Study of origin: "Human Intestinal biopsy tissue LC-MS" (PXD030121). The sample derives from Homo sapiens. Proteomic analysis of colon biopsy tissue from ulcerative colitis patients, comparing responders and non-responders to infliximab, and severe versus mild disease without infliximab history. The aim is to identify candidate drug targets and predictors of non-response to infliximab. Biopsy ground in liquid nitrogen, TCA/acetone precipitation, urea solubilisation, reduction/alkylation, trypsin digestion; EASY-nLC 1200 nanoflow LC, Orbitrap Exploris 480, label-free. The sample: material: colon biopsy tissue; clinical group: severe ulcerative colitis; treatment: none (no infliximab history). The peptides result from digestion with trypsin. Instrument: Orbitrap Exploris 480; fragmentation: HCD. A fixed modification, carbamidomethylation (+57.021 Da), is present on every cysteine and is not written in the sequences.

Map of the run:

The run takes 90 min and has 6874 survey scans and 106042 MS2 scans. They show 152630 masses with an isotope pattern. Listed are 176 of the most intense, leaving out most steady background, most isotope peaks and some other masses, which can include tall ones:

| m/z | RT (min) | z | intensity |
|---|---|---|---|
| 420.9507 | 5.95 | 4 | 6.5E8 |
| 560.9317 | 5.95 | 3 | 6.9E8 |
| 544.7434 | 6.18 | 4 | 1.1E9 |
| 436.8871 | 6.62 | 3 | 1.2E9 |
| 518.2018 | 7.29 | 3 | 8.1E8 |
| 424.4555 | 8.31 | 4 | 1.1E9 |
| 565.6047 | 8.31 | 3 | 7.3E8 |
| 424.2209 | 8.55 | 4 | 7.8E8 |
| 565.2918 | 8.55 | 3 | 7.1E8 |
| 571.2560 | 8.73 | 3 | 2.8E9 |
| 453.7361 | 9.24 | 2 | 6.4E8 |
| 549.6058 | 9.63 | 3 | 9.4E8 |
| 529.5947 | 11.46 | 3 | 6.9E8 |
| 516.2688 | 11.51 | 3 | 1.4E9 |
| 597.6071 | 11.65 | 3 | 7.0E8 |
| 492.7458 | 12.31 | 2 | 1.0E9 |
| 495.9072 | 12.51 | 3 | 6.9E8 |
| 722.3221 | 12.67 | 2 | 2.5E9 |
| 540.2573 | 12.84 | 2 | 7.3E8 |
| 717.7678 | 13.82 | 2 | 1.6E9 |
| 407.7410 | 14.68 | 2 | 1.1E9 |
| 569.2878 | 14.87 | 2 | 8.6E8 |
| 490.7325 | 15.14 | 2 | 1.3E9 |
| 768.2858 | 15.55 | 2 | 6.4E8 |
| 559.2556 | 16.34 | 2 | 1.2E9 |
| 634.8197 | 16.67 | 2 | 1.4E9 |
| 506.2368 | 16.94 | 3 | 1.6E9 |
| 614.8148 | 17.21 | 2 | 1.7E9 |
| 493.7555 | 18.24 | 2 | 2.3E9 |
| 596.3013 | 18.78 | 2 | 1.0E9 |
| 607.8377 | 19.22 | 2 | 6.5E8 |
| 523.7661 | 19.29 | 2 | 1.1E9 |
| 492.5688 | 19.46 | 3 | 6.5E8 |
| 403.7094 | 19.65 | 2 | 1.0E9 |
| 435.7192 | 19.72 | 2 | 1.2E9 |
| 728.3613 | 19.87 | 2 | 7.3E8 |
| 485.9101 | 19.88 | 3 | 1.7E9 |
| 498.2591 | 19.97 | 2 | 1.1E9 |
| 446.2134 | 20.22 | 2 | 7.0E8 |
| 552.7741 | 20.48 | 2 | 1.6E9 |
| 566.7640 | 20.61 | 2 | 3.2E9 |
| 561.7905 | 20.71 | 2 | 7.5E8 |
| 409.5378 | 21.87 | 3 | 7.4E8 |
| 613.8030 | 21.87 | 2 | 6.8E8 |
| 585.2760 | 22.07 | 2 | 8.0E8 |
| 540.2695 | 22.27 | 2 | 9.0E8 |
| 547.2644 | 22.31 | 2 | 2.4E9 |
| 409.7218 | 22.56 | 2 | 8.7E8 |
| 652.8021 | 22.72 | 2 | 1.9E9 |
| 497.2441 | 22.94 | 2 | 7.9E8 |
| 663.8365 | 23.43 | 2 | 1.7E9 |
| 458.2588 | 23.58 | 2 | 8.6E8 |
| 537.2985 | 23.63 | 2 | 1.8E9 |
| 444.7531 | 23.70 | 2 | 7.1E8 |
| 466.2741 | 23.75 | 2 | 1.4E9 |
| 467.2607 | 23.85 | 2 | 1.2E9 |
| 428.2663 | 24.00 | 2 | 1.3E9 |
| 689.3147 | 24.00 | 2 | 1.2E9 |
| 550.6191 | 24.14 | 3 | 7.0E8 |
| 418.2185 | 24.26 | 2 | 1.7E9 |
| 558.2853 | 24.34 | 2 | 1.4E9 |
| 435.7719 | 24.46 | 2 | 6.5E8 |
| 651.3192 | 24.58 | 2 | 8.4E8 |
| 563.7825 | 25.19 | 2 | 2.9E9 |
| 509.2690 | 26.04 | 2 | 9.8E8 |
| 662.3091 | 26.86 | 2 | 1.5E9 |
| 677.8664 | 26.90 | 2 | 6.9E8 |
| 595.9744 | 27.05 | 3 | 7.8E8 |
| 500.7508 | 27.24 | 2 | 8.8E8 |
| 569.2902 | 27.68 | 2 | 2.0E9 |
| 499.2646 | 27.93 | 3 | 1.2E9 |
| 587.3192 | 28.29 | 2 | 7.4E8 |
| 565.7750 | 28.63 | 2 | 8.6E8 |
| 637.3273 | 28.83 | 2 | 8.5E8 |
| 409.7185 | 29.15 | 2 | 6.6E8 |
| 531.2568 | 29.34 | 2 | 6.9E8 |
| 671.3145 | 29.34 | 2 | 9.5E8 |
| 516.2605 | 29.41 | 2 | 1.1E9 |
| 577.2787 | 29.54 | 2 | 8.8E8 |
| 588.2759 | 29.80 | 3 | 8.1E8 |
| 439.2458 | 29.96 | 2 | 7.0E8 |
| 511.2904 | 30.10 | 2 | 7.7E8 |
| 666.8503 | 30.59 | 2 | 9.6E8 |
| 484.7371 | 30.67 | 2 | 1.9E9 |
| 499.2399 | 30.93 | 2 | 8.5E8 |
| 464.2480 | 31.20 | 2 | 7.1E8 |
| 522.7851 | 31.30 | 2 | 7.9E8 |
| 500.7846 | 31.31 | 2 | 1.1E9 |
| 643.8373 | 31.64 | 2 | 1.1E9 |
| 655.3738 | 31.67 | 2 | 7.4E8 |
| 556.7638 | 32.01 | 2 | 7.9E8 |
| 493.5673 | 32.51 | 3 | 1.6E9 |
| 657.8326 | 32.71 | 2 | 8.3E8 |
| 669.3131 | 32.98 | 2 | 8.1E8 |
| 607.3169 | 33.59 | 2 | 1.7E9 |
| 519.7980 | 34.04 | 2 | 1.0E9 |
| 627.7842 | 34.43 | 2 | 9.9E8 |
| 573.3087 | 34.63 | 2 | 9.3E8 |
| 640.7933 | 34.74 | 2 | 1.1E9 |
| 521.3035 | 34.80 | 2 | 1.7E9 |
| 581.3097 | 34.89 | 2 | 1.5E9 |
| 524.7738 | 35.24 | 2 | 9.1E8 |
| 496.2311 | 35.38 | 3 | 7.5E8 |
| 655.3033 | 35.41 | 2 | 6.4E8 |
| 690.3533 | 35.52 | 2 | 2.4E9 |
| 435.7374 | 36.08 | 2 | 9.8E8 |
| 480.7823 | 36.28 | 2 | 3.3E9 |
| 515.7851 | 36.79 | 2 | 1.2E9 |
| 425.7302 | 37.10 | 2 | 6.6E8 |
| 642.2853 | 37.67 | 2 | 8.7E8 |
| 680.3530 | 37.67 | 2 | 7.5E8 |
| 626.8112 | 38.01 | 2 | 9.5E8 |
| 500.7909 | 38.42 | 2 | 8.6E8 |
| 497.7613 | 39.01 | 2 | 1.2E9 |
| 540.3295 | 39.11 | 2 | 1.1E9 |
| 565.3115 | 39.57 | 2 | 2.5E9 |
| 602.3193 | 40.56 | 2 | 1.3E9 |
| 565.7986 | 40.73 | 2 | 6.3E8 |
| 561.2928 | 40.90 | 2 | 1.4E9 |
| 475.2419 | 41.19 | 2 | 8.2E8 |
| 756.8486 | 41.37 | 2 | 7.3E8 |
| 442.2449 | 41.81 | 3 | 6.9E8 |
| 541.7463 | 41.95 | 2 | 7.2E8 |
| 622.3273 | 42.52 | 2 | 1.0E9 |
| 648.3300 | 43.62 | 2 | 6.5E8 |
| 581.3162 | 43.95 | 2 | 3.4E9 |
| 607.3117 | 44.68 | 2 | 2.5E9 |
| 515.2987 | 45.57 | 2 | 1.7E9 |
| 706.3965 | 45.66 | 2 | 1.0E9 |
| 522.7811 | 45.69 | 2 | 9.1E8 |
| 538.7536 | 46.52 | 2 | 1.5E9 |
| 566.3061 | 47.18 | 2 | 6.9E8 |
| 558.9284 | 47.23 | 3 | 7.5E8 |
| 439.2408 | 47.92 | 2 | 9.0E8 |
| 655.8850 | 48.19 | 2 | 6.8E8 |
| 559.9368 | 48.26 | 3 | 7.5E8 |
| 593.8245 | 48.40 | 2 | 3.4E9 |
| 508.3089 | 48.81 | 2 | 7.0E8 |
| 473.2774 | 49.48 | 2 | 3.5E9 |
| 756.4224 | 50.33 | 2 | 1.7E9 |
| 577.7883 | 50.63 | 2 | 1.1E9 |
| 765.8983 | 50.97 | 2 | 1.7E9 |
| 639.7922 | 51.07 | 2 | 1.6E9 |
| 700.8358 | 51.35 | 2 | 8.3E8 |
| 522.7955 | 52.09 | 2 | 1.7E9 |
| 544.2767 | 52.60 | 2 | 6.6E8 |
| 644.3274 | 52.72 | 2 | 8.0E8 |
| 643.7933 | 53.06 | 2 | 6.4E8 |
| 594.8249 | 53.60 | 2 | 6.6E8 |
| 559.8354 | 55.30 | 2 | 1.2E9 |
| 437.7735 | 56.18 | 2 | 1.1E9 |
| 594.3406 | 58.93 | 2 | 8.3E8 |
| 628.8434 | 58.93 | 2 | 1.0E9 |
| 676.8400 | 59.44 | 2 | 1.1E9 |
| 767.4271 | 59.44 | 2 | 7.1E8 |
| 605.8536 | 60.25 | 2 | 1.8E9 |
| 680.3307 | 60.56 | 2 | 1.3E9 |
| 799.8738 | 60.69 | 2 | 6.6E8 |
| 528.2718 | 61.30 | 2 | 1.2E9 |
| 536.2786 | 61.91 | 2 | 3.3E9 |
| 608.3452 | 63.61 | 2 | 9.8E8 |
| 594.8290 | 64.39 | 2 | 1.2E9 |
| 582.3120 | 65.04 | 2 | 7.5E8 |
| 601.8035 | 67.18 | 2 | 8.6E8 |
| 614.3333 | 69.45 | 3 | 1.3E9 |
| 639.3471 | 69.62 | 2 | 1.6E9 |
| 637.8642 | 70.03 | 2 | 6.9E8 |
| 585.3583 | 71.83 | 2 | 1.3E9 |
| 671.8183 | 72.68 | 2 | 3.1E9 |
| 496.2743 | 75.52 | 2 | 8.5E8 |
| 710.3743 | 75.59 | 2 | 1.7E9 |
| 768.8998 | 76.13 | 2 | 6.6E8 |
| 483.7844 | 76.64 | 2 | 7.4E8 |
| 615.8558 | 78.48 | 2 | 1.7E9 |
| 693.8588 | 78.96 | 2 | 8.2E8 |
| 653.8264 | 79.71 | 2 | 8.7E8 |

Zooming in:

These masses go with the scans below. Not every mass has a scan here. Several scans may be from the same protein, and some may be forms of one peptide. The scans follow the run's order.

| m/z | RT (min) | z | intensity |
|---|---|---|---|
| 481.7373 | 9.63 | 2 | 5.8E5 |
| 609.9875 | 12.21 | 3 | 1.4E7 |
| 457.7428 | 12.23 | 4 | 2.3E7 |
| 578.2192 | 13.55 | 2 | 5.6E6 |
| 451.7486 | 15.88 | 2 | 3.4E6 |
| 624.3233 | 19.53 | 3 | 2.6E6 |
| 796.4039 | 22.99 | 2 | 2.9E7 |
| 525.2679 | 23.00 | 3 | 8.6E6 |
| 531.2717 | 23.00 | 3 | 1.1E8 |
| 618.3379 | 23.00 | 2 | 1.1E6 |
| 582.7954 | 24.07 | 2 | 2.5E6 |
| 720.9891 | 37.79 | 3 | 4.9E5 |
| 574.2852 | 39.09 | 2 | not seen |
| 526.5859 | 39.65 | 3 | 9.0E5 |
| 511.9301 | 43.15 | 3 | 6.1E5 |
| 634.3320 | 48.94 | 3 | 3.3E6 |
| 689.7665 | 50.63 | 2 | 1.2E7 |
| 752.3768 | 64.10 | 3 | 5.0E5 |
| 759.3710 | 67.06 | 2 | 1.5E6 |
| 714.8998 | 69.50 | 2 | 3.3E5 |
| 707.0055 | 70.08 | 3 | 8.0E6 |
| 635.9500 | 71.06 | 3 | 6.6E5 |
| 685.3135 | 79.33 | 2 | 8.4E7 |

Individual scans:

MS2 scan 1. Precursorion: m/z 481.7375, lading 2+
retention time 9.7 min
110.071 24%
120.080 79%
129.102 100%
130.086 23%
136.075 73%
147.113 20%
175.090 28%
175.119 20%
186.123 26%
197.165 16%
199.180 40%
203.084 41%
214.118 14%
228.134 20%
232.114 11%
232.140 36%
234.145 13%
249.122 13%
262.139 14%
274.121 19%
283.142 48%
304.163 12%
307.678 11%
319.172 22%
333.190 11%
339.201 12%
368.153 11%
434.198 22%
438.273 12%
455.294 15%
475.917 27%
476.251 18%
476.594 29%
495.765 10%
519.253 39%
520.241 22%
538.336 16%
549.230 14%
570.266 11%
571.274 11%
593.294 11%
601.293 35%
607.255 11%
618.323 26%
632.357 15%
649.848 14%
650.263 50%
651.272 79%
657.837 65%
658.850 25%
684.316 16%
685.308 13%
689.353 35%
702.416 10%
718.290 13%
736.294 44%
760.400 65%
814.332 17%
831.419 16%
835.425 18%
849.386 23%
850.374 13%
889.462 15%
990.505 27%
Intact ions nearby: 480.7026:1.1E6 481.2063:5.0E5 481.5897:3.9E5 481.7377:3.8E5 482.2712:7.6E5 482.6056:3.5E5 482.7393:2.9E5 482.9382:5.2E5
Best candidate: MAAAVADGTR - very strong
What each peak is: a2 (175.090), y1 (175.119), b2 (203.084), int. AAA (214.118), b3 (274.121), y3 (333.190), y5 (519.253), y6-17 (601.293), y6 (618.323), y7 (689.353), y8 (760.400), y9 (831.419)

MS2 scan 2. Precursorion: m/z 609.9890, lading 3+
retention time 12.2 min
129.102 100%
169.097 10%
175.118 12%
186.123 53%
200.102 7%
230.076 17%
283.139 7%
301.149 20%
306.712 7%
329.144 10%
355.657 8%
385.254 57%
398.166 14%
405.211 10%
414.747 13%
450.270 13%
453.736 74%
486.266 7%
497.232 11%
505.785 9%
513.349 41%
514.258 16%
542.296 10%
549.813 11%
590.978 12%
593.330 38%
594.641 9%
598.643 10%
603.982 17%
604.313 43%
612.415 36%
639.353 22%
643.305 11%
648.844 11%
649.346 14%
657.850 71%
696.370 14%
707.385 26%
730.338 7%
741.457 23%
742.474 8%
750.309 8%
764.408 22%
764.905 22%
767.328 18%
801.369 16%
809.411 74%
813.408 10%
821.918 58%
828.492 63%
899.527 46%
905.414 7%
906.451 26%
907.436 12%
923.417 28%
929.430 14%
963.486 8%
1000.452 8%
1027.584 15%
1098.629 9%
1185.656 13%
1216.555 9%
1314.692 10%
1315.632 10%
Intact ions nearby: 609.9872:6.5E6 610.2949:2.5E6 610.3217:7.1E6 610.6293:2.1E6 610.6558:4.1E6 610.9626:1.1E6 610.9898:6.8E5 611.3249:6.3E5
Best candidate: GKDNVESAQASEVKPLR - very strong
What each peak is: b2-17 (169.097), y1 (175.118), b2 (186.123), int. AQ (200.102), int. DN (230.076), b3-18 (283.139), b3 (301.149), y5(2+) (306.712), int. DNV (329.144), y3 (385.254), b4-17 (398.166), y7(2+) (414.747), y8(2+) (450.270), a5 (486.266), b5-17 (497.232), y9-17(2+) (505.785), y4 (513.349), b5 (514.258), y10(2+) (549.813), y16(3+) (590.978), y11(2+) (593.330), precursor-18(3+) (603.982), precursor-17(3+) (604.313), y5 (612.415), b6 (643.305), y12-18(2+) (648.844), y12-17(2+) (649.346), y12(2+) (657.850), y13(2+) (707.385), b7 (730.338), y6 (741.457), y14(2+) (764.408), y14(2+) isotope (764.905), b8 (801.369), y15-17(2+) (813.408), y15(2+) (821.918), y7 (828.492), y8 (899.527), b9 (929.430), y9 (1027.584), y10 (1098.629), y11 (1185.656), y12 (1314.692)

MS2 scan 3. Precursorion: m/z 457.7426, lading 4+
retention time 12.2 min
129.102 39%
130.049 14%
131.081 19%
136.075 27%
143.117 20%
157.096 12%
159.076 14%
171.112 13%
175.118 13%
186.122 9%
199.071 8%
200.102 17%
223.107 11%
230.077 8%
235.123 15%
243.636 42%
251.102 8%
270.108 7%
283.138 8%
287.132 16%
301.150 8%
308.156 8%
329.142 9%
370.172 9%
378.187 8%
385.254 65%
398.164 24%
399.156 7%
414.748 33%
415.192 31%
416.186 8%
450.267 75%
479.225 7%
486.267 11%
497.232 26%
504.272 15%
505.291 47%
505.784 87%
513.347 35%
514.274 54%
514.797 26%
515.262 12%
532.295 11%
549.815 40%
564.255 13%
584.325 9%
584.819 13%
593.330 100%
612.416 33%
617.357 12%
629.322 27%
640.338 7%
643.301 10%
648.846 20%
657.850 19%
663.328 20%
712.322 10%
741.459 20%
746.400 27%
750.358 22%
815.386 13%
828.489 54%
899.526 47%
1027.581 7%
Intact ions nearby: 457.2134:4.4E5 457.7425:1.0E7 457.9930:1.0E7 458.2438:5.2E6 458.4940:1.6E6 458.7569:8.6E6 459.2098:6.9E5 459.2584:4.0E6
The same neutral mass as scan 2, at another charge and at about the same time. Shared peaks include that scan's y7, y7(2+), y8, y8(2+), y9, y10(2+), y11(2+) and y12(2+).
Best candidate: GKDNVESAQASEVKPLR - very strong
What each peak is: int. SA-28 (131.081), int. SA (159.076), y1 (175.118), b2 (186.122), int. AQ (200.102), int. DN (230.077), b3-18 (283.138), int. SAQ (287.132), b3 (301.150), int. DNV (329.142), y3 (385.254), b4-17 (398.164), y7(2+) (414.748), b4 (415.192), y8(2+) (450.267), b5-17 (497.232), y9-18(2+) (505.291), y9-17(2+) (505.784), y4 (513.347), y10(2+) (549.815), y11-18(2+) (584.325), y11-17(2+) (584.819), y11(2+) (593.330), y5 (612.416), b6 (643.301), y12-18(2+) (648.846), y12(2+) (657.850), b7-18 (712.322), y6 (741.459), y7 (828.489), y8 (899.526), y9 (1027.581)

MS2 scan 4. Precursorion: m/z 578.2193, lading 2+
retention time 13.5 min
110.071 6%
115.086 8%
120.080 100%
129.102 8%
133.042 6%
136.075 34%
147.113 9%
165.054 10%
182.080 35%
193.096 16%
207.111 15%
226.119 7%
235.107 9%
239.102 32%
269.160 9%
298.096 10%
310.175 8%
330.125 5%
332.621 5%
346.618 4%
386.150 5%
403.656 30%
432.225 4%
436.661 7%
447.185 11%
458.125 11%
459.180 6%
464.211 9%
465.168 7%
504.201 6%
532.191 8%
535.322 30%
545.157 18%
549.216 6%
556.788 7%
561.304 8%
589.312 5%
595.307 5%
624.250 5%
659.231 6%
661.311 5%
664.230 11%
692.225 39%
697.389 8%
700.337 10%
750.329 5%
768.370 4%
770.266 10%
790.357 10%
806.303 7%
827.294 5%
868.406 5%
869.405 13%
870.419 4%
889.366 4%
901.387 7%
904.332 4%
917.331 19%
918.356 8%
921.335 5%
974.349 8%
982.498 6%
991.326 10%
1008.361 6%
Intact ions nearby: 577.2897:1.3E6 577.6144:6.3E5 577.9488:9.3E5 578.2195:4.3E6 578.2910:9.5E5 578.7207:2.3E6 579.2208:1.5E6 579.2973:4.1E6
Best candidate: FSCHCPQGY - very strong
What each peak is: Imm-H (110.071), Imm-F (120.080), Imm-C(cam) (133.042), Imm-Y (136.075), y1 (182.080), a2 (207.111), int. PQ (226.119), b2 (235.107), y2 (239.102), int. CH (298.096), b5(2+) (346.618), int. CPQ (386.150), y4-17 (447.185), int. CHC (458.125), b7(2+) (459.180), y4 (464.211), a4 (504.201), b4 (532.191), int. SCHC (545.157), y5 (624.250), a5 (664.230), b5 (692.225), b7 (917.331), y7 (921.335), b8 (974.349), y8-17 (991.326), y8 (1008.361)

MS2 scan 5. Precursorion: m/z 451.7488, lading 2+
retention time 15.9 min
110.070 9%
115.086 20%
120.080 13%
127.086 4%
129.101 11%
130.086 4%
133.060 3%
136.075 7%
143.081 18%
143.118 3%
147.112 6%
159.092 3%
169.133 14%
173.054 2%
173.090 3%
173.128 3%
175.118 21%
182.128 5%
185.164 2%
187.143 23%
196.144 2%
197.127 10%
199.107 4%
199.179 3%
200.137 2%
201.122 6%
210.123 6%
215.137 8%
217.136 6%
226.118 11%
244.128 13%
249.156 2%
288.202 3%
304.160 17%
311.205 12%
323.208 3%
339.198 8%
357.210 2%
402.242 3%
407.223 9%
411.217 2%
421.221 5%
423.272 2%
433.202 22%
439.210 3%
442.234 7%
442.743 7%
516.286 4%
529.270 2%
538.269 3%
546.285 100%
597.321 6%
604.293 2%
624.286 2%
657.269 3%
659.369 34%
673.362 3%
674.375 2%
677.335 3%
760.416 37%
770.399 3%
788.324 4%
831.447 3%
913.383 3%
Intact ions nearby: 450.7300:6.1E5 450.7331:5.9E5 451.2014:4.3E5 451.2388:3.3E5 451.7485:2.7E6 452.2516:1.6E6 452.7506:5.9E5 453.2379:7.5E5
Best candidate: AATIIEER - very strong
What each peak is: a2 (115.086), b2 (143.081), int. AT (173.090), y1 (175.118), int. TI-28 (187.143), int. TI-18 (197.127), int. TI (215.137), b3-18 (226.118), b3 (244.128), y2 (304.160), b4-18 (339.198), b4 (357.210), y7-18(2+) (407.223), y3 (433.202), precursor-18(2+) (442.743), y4 (546.285), y5 (659.369), y6 (760.416), y7 (831.447)

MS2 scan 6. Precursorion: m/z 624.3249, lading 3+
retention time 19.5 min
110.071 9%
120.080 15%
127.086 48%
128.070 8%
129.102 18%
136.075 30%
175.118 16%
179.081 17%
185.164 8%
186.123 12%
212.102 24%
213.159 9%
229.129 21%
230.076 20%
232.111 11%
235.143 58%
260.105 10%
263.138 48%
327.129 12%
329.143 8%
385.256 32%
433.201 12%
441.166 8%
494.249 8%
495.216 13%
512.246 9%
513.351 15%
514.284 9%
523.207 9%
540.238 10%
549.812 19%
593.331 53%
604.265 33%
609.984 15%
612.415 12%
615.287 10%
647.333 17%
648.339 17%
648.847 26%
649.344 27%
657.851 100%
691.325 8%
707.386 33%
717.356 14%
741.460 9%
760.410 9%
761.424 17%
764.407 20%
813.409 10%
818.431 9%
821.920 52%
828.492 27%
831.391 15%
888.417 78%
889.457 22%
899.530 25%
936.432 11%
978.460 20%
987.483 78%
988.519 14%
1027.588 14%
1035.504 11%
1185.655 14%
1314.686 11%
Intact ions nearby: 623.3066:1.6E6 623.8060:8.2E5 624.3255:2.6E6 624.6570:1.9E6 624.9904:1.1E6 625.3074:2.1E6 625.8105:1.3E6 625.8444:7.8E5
Compared with scan 2, the neutral mass is about 43.01 Da heavier. The peaks in common include that scan's y10(2+), y11, y11(2+), y12, y12(2+), y13(2+), y14(2+) and y15(2+). Shifted by that mass: that scan's b2 to 229.129.
Best candidate: GK(+43.01)DNVESAQASEVKPLR - strong
What each peak is: y1 (175.118), b2-17 (212.102), b2 (229.129), int. DN (230.076), b3-17 (327.129), int. DNV (329.143), y3 (385.256), b4-17 (441.166), y4 (513.351), b5-17 (540.238), y10(2+) (549.812), y11(2+) (593.331), y5 (612.415), y12-18(2+) (648.847), y12-17(2+) (649.344), y12(2+) (657.851), y13(2+) (707.386), y6 (741.460), y14(2+) (764.407), y15-17(2+) (813.409), y15(2+) (821.920), y7 (828.492), y8 (899.530), y9 (1027.588), y11 (1185.655), y12 (1314.686)

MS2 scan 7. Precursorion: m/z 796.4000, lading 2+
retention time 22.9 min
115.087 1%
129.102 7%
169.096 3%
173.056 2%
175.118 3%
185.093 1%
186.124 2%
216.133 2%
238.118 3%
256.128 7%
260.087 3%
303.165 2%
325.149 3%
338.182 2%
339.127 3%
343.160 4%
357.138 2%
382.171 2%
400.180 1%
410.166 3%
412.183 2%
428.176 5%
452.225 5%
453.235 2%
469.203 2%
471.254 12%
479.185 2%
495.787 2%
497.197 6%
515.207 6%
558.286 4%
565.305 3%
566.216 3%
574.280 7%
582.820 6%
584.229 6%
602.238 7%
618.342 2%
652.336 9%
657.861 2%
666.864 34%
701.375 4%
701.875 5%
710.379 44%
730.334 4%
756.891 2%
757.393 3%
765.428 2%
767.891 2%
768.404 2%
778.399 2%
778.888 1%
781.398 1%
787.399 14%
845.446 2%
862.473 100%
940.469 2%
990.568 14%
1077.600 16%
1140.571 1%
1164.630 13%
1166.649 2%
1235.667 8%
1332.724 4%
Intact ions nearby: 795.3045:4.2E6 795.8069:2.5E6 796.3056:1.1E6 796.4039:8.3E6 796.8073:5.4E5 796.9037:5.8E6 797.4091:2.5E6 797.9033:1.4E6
Best candidate: GDSPASSKPISINYR - strong
What each peak is: int. PA (169.096), b2 (173.056), y1 (175.118), int. SP (185.093), int. SK (216.133), int. SPA-18 (238.118), int. SPA (256.128), b3 (260.087), int. SSK (303.165), y2 (338.182), b4-18 (339.127), int. SPAS (343.160), b4 (357.138), a5 (400.180), b5-18 (410.166), b5 (428.176), y3 (452.225), int. PASSK (471.254), y8(2+) (495.787), b6-18 (497.197), b6 (515.207), y4 (565.305), y10(2+) (582.820), b7-18 (584.229), b7 (602.238), y11(2+) (618.342), y5 (652.336), y12-18(2+) (657.861), y12(2+) (666.864), y13-18(2+) (701.375), y13-18(2+) isotope (701.875), y13(2+) (710.379), b8 (730.334), y6 (765.428), y14(2+) (767.891), precursor-18(2+) (787.399), y7-17 (845.446), y7 (862.473), b10 (940.469), y8 (990.568), y9 (1077.600), y10 (1164.630), y11 (1235.667), y12 (1332.724)

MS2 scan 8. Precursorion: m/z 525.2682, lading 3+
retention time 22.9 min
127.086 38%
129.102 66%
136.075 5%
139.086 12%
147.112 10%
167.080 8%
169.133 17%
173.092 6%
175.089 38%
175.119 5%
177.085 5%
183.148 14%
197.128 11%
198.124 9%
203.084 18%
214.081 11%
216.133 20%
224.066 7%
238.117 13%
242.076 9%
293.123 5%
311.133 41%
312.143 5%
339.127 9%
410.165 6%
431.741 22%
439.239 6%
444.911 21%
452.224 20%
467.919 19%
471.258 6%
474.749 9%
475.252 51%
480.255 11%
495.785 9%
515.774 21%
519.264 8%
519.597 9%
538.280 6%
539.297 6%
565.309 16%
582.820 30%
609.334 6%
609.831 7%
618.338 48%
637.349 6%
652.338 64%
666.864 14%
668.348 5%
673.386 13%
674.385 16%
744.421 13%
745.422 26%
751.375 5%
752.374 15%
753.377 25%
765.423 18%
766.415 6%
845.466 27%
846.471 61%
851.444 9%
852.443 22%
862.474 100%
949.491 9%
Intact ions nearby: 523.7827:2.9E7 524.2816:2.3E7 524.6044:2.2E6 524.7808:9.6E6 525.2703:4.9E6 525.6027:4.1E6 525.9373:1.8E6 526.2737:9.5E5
Best candidate: GD(-18.01)SPASSKPISINYR - weak or GDS(-18.01)PASSKPISINYR - weak
What each peak is for the first candidate: Imm-Y (136.075), y1 (175.119), a3 (214.081), b3-18 (224.066), b3 (242.076), a4 (311.133), b4 (339.127), b5 (410.165), y7(2+) (431.741), y12(3+) (444.911), y3 (452.224), y8(2+) (495.785), precursor-18(3+) (519.264), precursor-17(3+) (519.597), y4 (565.309), y10(2+) (582.820), y11-18(2+) (609.334), y11-17(2+) (609.831), y11(2+) (618.338), y5 (652.338), y12(2+) (666.864), y6 (765.423), y7 (862.474)

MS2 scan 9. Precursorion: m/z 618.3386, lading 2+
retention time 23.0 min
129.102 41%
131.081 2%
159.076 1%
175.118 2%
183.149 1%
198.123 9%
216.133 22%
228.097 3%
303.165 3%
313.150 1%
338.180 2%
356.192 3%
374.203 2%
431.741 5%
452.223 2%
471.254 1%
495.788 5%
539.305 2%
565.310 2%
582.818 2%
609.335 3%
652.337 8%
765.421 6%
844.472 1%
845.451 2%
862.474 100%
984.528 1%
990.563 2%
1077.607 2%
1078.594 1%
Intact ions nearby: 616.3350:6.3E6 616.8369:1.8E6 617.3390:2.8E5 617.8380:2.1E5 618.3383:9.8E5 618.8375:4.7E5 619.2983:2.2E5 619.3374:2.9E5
Relative to scan 7, the neutral mass is about 356.12 Da lighter. The two peak together, so the shorter may have broken off the longer in the ion source. Shared peaks include scan 7's y4, y5, y6, y7, y8, y8(2+), y9 and y10(2+). Shifted by that mass: that scan's b8 to 374.203 (b4 here).
Best candidate: ASSKPISINYR - very strong
What each peak is: a2 (131.081), b2 (159.076), y1 (175.118), int. SK-18 (198.123), int. SK (216.133), b3-18 (228.097), int. SSK (303.165), y2 (338.180), b4-18 (356.192), b4 (374.203), y7(2+) (431.741), y3 (452.223), b5 (471.254), y8(2+) (495.788), y9(2+) (539.305), y4 (565.310), y10(2+) (582.818), precursor-18(2+) (609.335), y5 (652.337), y6 (765.421), y7-18 (844.472), y7-17 (845.451), y7 (862.474), y8 (990.563), y9 (1077.607)

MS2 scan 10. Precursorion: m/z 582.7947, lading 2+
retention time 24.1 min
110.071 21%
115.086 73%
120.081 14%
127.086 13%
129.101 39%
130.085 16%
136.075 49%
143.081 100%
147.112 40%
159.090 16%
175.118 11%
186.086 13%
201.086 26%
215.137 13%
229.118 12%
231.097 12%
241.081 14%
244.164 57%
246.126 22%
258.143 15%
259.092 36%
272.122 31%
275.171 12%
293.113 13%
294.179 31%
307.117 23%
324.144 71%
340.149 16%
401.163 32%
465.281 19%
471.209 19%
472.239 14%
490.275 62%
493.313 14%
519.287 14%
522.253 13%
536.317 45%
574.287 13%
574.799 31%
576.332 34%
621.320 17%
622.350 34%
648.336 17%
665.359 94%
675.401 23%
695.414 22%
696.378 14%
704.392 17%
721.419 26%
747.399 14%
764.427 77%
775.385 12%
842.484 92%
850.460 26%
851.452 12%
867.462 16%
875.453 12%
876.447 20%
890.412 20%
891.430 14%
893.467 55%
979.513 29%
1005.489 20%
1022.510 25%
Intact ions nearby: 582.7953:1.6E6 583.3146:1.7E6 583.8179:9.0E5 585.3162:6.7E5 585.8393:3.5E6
Best candidate: AAEEVEAK(+43.01)FK - strong
What each peak is: a2 (115.086), Imm-F (120.081), y1-18 (129.101), y1-17 (130.085), b2 (143.081), y1 (147.112), int. AE (201.086), int. EV (229.118), int. EE-28 (231.097), int. EE-18 (241.081), int. EE (259.092), b3 (272.122), y2 (294.179), b4 (401.163), y3 (465.281), y4-17 (519.287), y4 (536.317), precursor-17(2+) (574.287), y5-17 (648.336), y5 (665.359), y6-17 (747.399), y6 (764.427), y7-18 (875.453), y7-17 (876.447), y7 (893.467), y8-17 (1005.489), y8 (1022.510)

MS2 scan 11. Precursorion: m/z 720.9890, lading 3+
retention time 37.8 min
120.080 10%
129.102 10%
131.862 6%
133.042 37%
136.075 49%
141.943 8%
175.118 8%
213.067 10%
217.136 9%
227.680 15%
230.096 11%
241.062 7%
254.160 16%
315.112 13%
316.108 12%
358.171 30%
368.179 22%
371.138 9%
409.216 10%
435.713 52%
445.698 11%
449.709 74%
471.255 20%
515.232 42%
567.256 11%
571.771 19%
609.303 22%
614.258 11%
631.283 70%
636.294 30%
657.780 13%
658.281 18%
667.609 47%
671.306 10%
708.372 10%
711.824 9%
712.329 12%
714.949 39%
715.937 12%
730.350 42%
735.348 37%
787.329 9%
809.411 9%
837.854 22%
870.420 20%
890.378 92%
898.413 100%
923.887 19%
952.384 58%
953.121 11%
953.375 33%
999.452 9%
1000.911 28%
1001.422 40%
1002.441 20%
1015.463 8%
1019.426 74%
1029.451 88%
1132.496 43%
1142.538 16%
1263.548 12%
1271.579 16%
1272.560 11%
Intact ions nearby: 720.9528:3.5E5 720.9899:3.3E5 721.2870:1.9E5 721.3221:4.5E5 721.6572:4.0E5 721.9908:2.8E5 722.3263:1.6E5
Best candidate: RPHETGGYMLECVCLGN(-17.03)GK - moderate
What each peak is: y1-18 (129.102), Imm-C(cam) (133.042), Imm-Y (136.075), b2 (254.160), y4 (358.171), b7(2+) (368.179), y8(2+) (445.698), b8(2+) (449.709), y5 (471.255), b9(2+) (515.232), b10(2+) (571.771), y6-17 (614.258), y6 (631.283), b11(2+) (636.294), y7 (730.350), b7 (735.348), a8 (870.420), y8 (890.378), b8 (898.413), y9-18 (1001.422), y9 (1019.426), b9 (1029.451), y10 (1132.496), b10 (1142.538), y11 (1263.548), b11 (1271.579)

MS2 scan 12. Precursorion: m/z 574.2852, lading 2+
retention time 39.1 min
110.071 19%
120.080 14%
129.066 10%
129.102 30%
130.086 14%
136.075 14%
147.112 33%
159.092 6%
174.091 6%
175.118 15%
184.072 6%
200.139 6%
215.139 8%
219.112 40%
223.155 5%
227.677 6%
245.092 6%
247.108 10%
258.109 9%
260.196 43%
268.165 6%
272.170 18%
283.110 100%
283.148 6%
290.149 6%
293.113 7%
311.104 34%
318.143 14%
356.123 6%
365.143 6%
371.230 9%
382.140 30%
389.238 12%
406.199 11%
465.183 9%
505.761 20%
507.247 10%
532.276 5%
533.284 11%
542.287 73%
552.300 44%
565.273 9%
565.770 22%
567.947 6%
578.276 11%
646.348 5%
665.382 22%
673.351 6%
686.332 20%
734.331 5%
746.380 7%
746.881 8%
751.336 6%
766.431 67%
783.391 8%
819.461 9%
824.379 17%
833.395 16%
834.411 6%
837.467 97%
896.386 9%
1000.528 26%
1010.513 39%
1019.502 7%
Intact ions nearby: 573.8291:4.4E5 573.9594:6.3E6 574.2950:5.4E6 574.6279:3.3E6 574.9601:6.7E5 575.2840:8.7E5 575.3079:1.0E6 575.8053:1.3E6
Best candidate: M(+15.99)YATIYELK - very strong
What each peak is: y1-18 (129.102), y1-17 (130.086), Imm-Y (136.075), y1 (147.112), int. TI (215.139), b2-64 (247.108), y2 (260.196), a2 (283.110), int. YE (293.113), b2 (311.104), b3-64 (318.143), y3-18 (371.230), b3 (382.140), y3 (389.238), int. IYE (406.199), b4-18 (465.183), b5-64 (532.276), precursor-64(2+) (542.287), y4 (552.300), precursor-17(2+) (565.770), y5 (665.382), y6 (766.431), y7-18 (819.461), b7-64 (824.379), y7 (837.467), y8 (1000.528)

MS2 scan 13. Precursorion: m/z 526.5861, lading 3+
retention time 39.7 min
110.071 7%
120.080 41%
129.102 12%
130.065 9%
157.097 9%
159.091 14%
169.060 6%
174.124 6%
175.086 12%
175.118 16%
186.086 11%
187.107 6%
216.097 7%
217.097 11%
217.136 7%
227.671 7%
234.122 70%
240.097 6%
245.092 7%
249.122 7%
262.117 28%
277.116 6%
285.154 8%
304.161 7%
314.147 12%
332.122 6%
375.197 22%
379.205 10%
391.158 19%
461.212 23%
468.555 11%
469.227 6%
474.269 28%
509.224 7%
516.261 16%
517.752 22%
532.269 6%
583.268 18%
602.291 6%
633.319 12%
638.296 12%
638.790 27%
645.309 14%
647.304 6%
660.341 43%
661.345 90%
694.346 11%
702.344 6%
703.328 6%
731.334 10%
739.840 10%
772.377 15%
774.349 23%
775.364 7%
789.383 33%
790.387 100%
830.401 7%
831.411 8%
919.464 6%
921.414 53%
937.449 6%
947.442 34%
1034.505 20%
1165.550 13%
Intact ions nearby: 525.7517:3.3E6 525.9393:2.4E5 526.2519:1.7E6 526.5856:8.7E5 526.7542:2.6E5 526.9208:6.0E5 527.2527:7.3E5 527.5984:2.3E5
Best candidate: VGQQMIFEEHGFR - very strong
What each peak is: Imm-H (110.071), Imm-F (120.080), a2 (129.102), b2 (157.097), y1 (175.118), b3 (285.154), y5-18(2+) (314.147), y3 (379.205), y7(2+) (461.212), y4 (516.261), y8(2+) (517.752), y9(2+) (583.268), y10-18(2+) (638.296), y10-17(2+) (638.790), y5 (645.309), y10(2+) (647.304), y12-17(2+) (731.334), y12(2+) (739.840), y6 (774.349), y7 (921.414), y8 (1034.505), y9 (1165.550)

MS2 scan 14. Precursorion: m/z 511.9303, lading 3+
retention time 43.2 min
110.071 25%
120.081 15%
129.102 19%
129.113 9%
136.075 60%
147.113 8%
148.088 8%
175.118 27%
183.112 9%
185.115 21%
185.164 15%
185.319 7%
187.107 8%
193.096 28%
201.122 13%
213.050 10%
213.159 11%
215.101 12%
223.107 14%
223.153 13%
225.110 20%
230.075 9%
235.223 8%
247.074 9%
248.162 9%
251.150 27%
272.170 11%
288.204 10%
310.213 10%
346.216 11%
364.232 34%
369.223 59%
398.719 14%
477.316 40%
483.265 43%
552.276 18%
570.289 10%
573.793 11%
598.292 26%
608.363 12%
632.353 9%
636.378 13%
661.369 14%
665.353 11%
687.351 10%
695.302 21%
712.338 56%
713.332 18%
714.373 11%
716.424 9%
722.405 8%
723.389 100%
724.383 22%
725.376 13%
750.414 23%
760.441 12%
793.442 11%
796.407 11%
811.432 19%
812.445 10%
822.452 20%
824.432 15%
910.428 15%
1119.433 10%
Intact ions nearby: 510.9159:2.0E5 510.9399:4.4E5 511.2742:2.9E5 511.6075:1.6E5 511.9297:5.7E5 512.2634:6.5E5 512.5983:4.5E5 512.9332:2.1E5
Best candidate: HLILMDVNDNPPR - very strong
What each peak is: Imm-H (110.071), Imm-R (129.113), y1 (175.118), y3(2+) (185.115), int. DV-28 (187.107), int. DV (215.101), a2 (223.153), int. ND (230.075), int. MD (247.074), b2 (251.150), y2 (272.170), b3 (364.232), y3 (369.223), b4 (477.316), y4 (483.265), y5 (598.292), b5 (608.363), y6-17 (695.302), y6 (712.338), b6 (723.389), b7 (822.452)

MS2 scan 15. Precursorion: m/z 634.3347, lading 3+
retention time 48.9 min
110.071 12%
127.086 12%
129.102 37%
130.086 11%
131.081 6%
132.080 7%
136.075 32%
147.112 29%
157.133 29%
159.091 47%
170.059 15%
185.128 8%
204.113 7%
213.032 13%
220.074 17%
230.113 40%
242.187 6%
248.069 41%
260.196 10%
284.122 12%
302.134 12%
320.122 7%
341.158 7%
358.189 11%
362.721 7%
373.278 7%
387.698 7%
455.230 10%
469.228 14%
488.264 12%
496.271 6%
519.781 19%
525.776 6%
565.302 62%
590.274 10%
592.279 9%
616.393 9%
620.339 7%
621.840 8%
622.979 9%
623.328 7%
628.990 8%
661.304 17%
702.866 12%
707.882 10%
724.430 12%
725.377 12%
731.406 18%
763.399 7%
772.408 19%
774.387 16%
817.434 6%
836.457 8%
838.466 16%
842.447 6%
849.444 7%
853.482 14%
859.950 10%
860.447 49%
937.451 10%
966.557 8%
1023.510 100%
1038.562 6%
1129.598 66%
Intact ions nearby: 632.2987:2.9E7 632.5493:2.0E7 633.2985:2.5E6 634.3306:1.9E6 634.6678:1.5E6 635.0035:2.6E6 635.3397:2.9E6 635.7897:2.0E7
Best candidate: WK(+43.01)EATIPGHLNSYTIK - moderate or (+43.01)-WKEATIPGHLNSYTIK - very weak
What each peak is for the first candidate: Imm-H (110.071), y1-18 (129.102), y1-17 (130.086), Imm-Y (136.075), y1 (147.112), Imm-W (159.091), y2-18 (242.187), y2 (260.196), int. EAT-18 (284.122), int. EAT (302.134), b2-17 (341.158), b2 (358.189), b8-17(2+) (455.230), y8(2+) (488.264), y10(2+) (565.302), y11(2+) (621.840), y13(2+) (707.882), y6 (725.377), y14-18(2+) (763.399), b6 (772.408), y7 (838.466), y15-17(2+) (849.444), y10 (1129.598)

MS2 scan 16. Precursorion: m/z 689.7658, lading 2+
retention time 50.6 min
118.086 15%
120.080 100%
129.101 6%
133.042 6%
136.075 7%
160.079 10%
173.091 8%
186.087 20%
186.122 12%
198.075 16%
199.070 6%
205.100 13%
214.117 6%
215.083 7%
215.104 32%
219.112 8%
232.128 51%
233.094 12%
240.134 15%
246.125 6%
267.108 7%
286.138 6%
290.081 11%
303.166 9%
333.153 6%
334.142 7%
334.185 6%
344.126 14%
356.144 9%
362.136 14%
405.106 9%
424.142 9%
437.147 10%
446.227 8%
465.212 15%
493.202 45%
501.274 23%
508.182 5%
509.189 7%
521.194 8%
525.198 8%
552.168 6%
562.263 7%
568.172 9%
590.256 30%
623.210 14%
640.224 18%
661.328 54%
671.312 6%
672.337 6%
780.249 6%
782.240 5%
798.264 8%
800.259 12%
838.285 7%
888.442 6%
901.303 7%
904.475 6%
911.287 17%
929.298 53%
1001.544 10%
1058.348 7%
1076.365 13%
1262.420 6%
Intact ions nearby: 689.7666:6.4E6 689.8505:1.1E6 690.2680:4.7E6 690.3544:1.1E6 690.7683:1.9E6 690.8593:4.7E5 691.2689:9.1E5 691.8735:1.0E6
Best candidate: MTEYDCEFANV - very strong
What each peak is: y1 (118.086), Imm-F (120.080), Imm-C(cam) (133.042), Imm-Y (136.075), int. AN (186.087), a2 (205.100), y2-18 (214.117), b2-18 (215.083), y2-17 (215.104), int. FA (219.112), y2 (232.128), b2 (233.094), y3-17 (286.138), int. CE (290.081), y3 (303.166), int. FAN (333.153), a3 (334.142), b3-18 (344.126), b3 (362.136), int. DCE (405.106), int. CEF (437.147), int. CEFA (508.182), int. TEYD (509.189), b4 (525.198), int. EYDC (568.172), b5 (640.224), b6-18 (782.240), b6 (800.259), a7 (901.303), b7-18 (911.287), b7 (929.298), b8-18 (1058.348), b8 (1076.365)

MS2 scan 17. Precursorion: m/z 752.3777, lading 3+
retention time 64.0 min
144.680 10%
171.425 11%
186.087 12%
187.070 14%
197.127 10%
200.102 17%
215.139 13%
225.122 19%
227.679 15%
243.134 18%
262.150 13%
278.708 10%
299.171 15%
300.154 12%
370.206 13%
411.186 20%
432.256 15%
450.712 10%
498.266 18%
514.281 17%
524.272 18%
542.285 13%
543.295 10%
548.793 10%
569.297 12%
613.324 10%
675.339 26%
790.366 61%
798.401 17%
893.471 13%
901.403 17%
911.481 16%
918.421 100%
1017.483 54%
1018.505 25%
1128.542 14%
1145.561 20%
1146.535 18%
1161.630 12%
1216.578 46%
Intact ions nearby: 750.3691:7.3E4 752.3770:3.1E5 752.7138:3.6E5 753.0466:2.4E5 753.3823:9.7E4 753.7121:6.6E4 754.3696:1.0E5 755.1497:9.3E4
Best candidate: ELEGLAGQLQAQVQDNEGLSR - very strong
What each peak is: int. GQ (186.087), int. EG (187.070), int. QA (200.102), a2 (215.139), b2-18 (225.122), b2 (243.134), y2 (262.150), int. GQL (299.171), int. LEG (300.154), int. QLQ (370.206), b4-18 (411.186), y4 (432.256), y8-18(2+) (450.712), b5-18 (524.272), b5 (542.285), y5-18 (543.295), b6 (613.324), y6 (675.339), y7 (790.366), b8 (798.401), b9-18 (893.471), y8-17 (901.403), b9 (911.481), y8 (918.421), y9 (1017.483), y10-17 (1128.542), y10 (1145.561), y11 (1216.578)

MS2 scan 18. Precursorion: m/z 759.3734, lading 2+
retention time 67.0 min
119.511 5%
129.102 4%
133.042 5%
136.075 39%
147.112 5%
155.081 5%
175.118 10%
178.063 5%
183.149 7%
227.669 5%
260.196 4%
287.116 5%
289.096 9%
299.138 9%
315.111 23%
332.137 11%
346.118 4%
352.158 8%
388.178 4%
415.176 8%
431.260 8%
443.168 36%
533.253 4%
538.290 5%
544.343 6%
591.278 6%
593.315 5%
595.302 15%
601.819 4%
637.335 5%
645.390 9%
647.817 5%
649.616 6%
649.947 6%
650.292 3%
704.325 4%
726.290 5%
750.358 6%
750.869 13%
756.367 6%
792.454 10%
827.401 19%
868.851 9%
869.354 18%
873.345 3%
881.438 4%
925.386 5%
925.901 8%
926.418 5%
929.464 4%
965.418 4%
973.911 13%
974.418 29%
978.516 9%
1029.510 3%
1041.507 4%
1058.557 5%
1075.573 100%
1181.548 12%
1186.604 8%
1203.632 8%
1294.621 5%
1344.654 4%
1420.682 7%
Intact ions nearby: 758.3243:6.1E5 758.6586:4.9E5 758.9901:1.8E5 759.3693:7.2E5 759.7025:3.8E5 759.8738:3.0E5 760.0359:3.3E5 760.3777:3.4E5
Best candidate: PGCQPGEFTLGNIK - very strong
What each peak is: y1-18 (129.102), Imm-C(cam) (133.042), y1 (147.112), b2 (155.081), y2 (260.196), a3 (287.116), int. CQ (289.096), b3 (315.111), int. GCQ (346.118), a4 (415.176), y4 (431.260), b4 (443.168), y10(2+) (538.290), y5 (544.343), y11-18(2+) (593.315), y6 (645.390), b7 (726.290), precursor-18(2+) (750.358), y7 (792.454), b8 (873.345), y9 (978.516), y10 (1075.573), y11-17 (1186.604), y11 (1203.632), y13 (1420.682)

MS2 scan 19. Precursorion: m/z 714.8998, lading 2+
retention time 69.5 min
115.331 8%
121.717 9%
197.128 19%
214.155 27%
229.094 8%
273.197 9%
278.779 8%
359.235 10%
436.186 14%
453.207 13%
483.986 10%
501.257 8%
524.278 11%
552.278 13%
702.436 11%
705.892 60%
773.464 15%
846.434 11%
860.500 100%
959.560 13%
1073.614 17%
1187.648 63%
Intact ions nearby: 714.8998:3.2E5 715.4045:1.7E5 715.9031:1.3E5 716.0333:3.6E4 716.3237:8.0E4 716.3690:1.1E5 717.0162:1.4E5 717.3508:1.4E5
Best candidate: QINNVSAMLVLAR - very strong
What each peak is: a2 (214.155), y3 (359.235), b4-17 (453.207), b5-17 (552.278), y6 (702.436), precursor-18(2+) (705.892), y7 (773.464), y8 (860.500), y9 (959.560), y10 (1073.614), y11 (1187.648)

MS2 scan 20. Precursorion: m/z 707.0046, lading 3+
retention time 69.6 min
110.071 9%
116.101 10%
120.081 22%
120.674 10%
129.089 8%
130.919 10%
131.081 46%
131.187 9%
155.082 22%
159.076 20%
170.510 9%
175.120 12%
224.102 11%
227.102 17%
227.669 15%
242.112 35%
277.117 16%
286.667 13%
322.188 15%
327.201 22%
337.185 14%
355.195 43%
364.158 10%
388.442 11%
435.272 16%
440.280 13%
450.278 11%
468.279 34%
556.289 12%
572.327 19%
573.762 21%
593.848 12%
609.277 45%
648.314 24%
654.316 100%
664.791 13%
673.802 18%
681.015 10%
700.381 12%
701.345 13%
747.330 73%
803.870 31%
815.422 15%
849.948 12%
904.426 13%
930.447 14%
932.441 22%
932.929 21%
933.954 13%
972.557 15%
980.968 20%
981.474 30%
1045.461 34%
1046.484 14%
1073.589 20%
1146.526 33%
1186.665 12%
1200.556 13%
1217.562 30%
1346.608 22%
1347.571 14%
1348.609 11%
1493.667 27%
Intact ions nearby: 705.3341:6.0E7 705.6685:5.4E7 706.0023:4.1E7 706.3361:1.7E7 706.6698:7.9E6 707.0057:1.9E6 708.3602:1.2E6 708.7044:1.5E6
Best candidate: SAPGSLIFEATDDDQHLFR - very strong
What each peak is: Imm-H (110.071), Imm-F (120.081), a2 (131.081), int. PG (155.082), b2 (159.076), y1 (175.120), int. PGS-18 (224.102), int. PGS (242.112), int. FE (277.117), y4(2+) (286.667), y2 (322.188), int. PGSL (355.195), y3 (435.272), int. PGSLI (468.279), y4 (572.327), y9(2+) (573.762), y10(2+) (609.277), y17(3+) (654.316), y11-18(2+) (664.791), y11(2+) (673.802), y5 (700.381), precursor-17(3+) (701.345), y12(2+) (747.330), y13(2+) (803.870), y6 (815.422), y7 (930.447), y16(2+) (932.441), y17(2+) (980.968), y17(2+) isotope (981.474), y8 (1045.461), y9 (1146.526), y10 (1217.562), y11 (1346.608), y12 (1493.667)

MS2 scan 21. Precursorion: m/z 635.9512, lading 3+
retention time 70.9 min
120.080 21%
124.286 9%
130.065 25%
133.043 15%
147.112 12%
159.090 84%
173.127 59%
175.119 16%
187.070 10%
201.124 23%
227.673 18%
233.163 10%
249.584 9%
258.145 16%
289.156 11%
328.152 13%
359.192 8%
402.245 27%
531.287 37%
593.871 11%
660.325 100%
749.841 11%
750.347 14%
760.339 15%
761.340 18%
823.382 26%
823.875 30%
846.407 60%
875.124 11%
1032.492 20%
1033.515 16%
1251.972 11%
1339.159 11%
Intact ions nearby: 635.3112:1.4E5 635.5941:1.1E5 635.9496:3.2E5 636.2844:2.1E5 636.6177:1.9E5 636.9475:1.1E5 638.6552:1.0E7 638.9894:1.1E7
Best candidate: SLGEPTECWWEEINR - very strong
What each peak is: Imm-C(cam) (133.043), Imm-W (159.090), a2 (173.127), y1 (175.119), int. GE (187.070), b2 (201.124), b3 (258.145), y2 (289.156), int. EPT (328.152), y3 (402.245), y4 (531.287), y5 (660.325), y11(2+) (760.339), y6 (846.407), y7 (1032.492)

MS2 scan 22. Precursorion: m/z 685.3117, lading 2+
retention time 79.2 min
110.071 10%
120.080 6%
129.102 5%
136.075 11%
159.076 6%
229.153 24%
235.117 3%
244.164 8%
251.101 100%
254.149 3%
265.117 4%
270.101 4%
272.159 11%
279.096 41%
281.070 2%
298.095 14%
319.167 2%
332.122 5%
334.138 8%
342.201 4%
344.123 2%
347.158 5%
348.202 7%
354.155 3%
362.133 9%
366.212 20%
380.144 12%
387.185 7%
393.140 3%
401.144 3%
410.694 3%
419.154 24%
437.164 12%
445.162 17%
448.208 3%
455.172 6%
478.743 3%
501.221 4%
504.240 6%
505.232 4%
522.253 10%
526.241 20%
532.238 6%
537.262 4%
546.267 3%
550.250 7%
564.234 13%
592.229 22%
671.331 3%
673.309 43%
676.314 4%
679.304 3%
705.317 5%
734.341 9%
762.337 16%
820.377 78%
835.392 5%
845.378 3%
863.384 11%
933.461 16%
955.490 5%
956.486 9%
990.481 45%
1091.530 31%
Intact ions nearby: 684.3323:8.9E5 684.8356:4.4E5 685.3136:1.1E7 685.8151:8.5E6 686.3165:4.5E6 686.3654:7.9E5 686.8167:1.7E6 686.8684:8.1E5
Best candidate: DYTGLFFCHPL - very strong
What each peak is: Imm-H (110.071), Imm-F (120.080), Imm-Y (136.075), int. TG (159.076), y2 (229.153), int. HP (235.117), a2 (251.101), int. TGL-18 (254.149), int. YT (265.117), int. CH-28 (270.101), int. TGL (272.159), b2 (279.096), int. CH (298.095), y3-18 (348.202), b3-18 (362.133), y3 (366.212), b3 (380.144), y6(2+) (410.694), b4-18 (419.154), b4 (437.164), int. FCH (445.162), int. FFC (455.172), a5 (522.253), y4 (526.241), b5-18 (532.238), y9-18(2+) (537.262), y9(2+) (546.267), b5 (550.250), int. FFCH (592.229), y5 (673.309), precursor-18(2+) (676.314), b6-18 (679.304), y6 (820.377), y7 (933.461), y8 (990.481), y9 (1091.530)

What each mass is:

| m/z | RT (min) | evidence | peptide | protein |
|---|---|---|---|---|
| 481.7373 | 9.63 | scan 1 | MAAAVADGTR | AKAP12 |
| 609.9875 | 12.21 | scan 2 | GKDNVESAQASEVKPLR | CDH17 |
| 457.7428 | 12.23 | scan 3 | GKDNVESAQASEVKPLR | CDH17 |
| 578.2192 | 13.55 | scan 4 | FSCHCPQGY | EFEMP2 |
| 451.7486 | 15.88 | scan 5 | AATIIEER | AKAP12 |
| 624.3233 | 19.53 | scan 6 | GK(+43.01)DNVESAQASEVKPLR | CDH17 |
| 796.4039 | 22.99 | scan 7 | GDSPASSKPISINYR | FN1 |
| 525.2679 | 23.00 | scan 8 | GD(-18.01)SPASSKPISINYR (site uncertain) | FN1 |
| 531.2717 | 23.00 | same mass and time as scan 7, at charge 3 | GDSPASSKPISINYR | FN1 |
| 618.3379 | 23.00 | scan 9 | ASSKPISINYR | FN1 |
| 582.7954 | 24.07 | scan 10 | AAEEVEAK(+43.01)FK | CHCHD3 |
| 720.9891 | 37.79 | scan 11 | RPHETGGYMLECVCLGN(-17.03)GK (uncertain) | FN1, if the peptide is right |
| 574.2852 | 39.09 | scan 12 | M(+15.99)YATIYELK | LCN2 |
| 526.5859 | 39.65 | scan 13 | VGQQMIFEEHGFR | FN1 |
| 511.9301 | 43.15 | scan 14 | HLILMDVNDNPPR | CDH17 |
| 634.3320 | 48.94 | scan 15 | WK(+43.01)EATIPGHLNSYTIK (site uncertain) | FN1 |
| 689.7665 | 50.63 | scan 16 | MTEYDCEFANV | DPT |
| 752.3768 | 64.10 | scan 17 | ELEGLAGQLQAQVQDNEGLSR | GOLGA2 |
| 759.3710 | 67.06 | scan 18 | PGCQPGEFTLGNIK | LCN2 |
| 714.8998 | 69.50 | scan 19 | QINNVSAMLVLAR | EFEMP2 |
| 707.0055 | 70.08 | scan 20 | SAPGSLIFEATDDDQHLFR | CDH17 |
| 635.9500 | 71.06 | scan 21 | SLGEPTECWWEEINR | DPT |
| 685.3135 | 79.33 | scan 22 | DYTGLFFCHPL | CDH17 |

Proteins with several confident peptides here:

- Scans 1 and 5: 2 peptides of A-kinase anchor protein 12 (AKAP12, Q02952). These scans cover residues 892-909 of its 1782 residues.
- Scans 2, 3, 6, 14, 20 and 22: 4 peptides of Cadherin-17 (CDH17, Q12864). These scans cover residues 654-666, 670-699 and 815-831 of its 832 residues.
- Scans 4 and 19: 2 peptides of EGF-containing fibulin-like extracellular matrix protein 2 (EFEMP2, O95967). These scans cover residues 265-273 and 391-403 of its 443 residues.
- Scans 7, 8, 9, 13 and 15: 4 peptides of Fibronectin (FN1, P02751). These scans cover residues 654-669, 1616-1630 and 2137-2149 of its 2477 residues. Scan 11 may belong here too.
- Scans 12 and 18: 2 peptides of Neutrophil gelatinase-associated lipocalin (LCN2, P80188). These scans cover residues 71-79 and 105-118 of its 198 residues.
- Scans 16 and 21: 2 peptides of Dermatopontin (DPT, Q07507). These scans cover residues 83-97 and 191-201 of its 201 residues.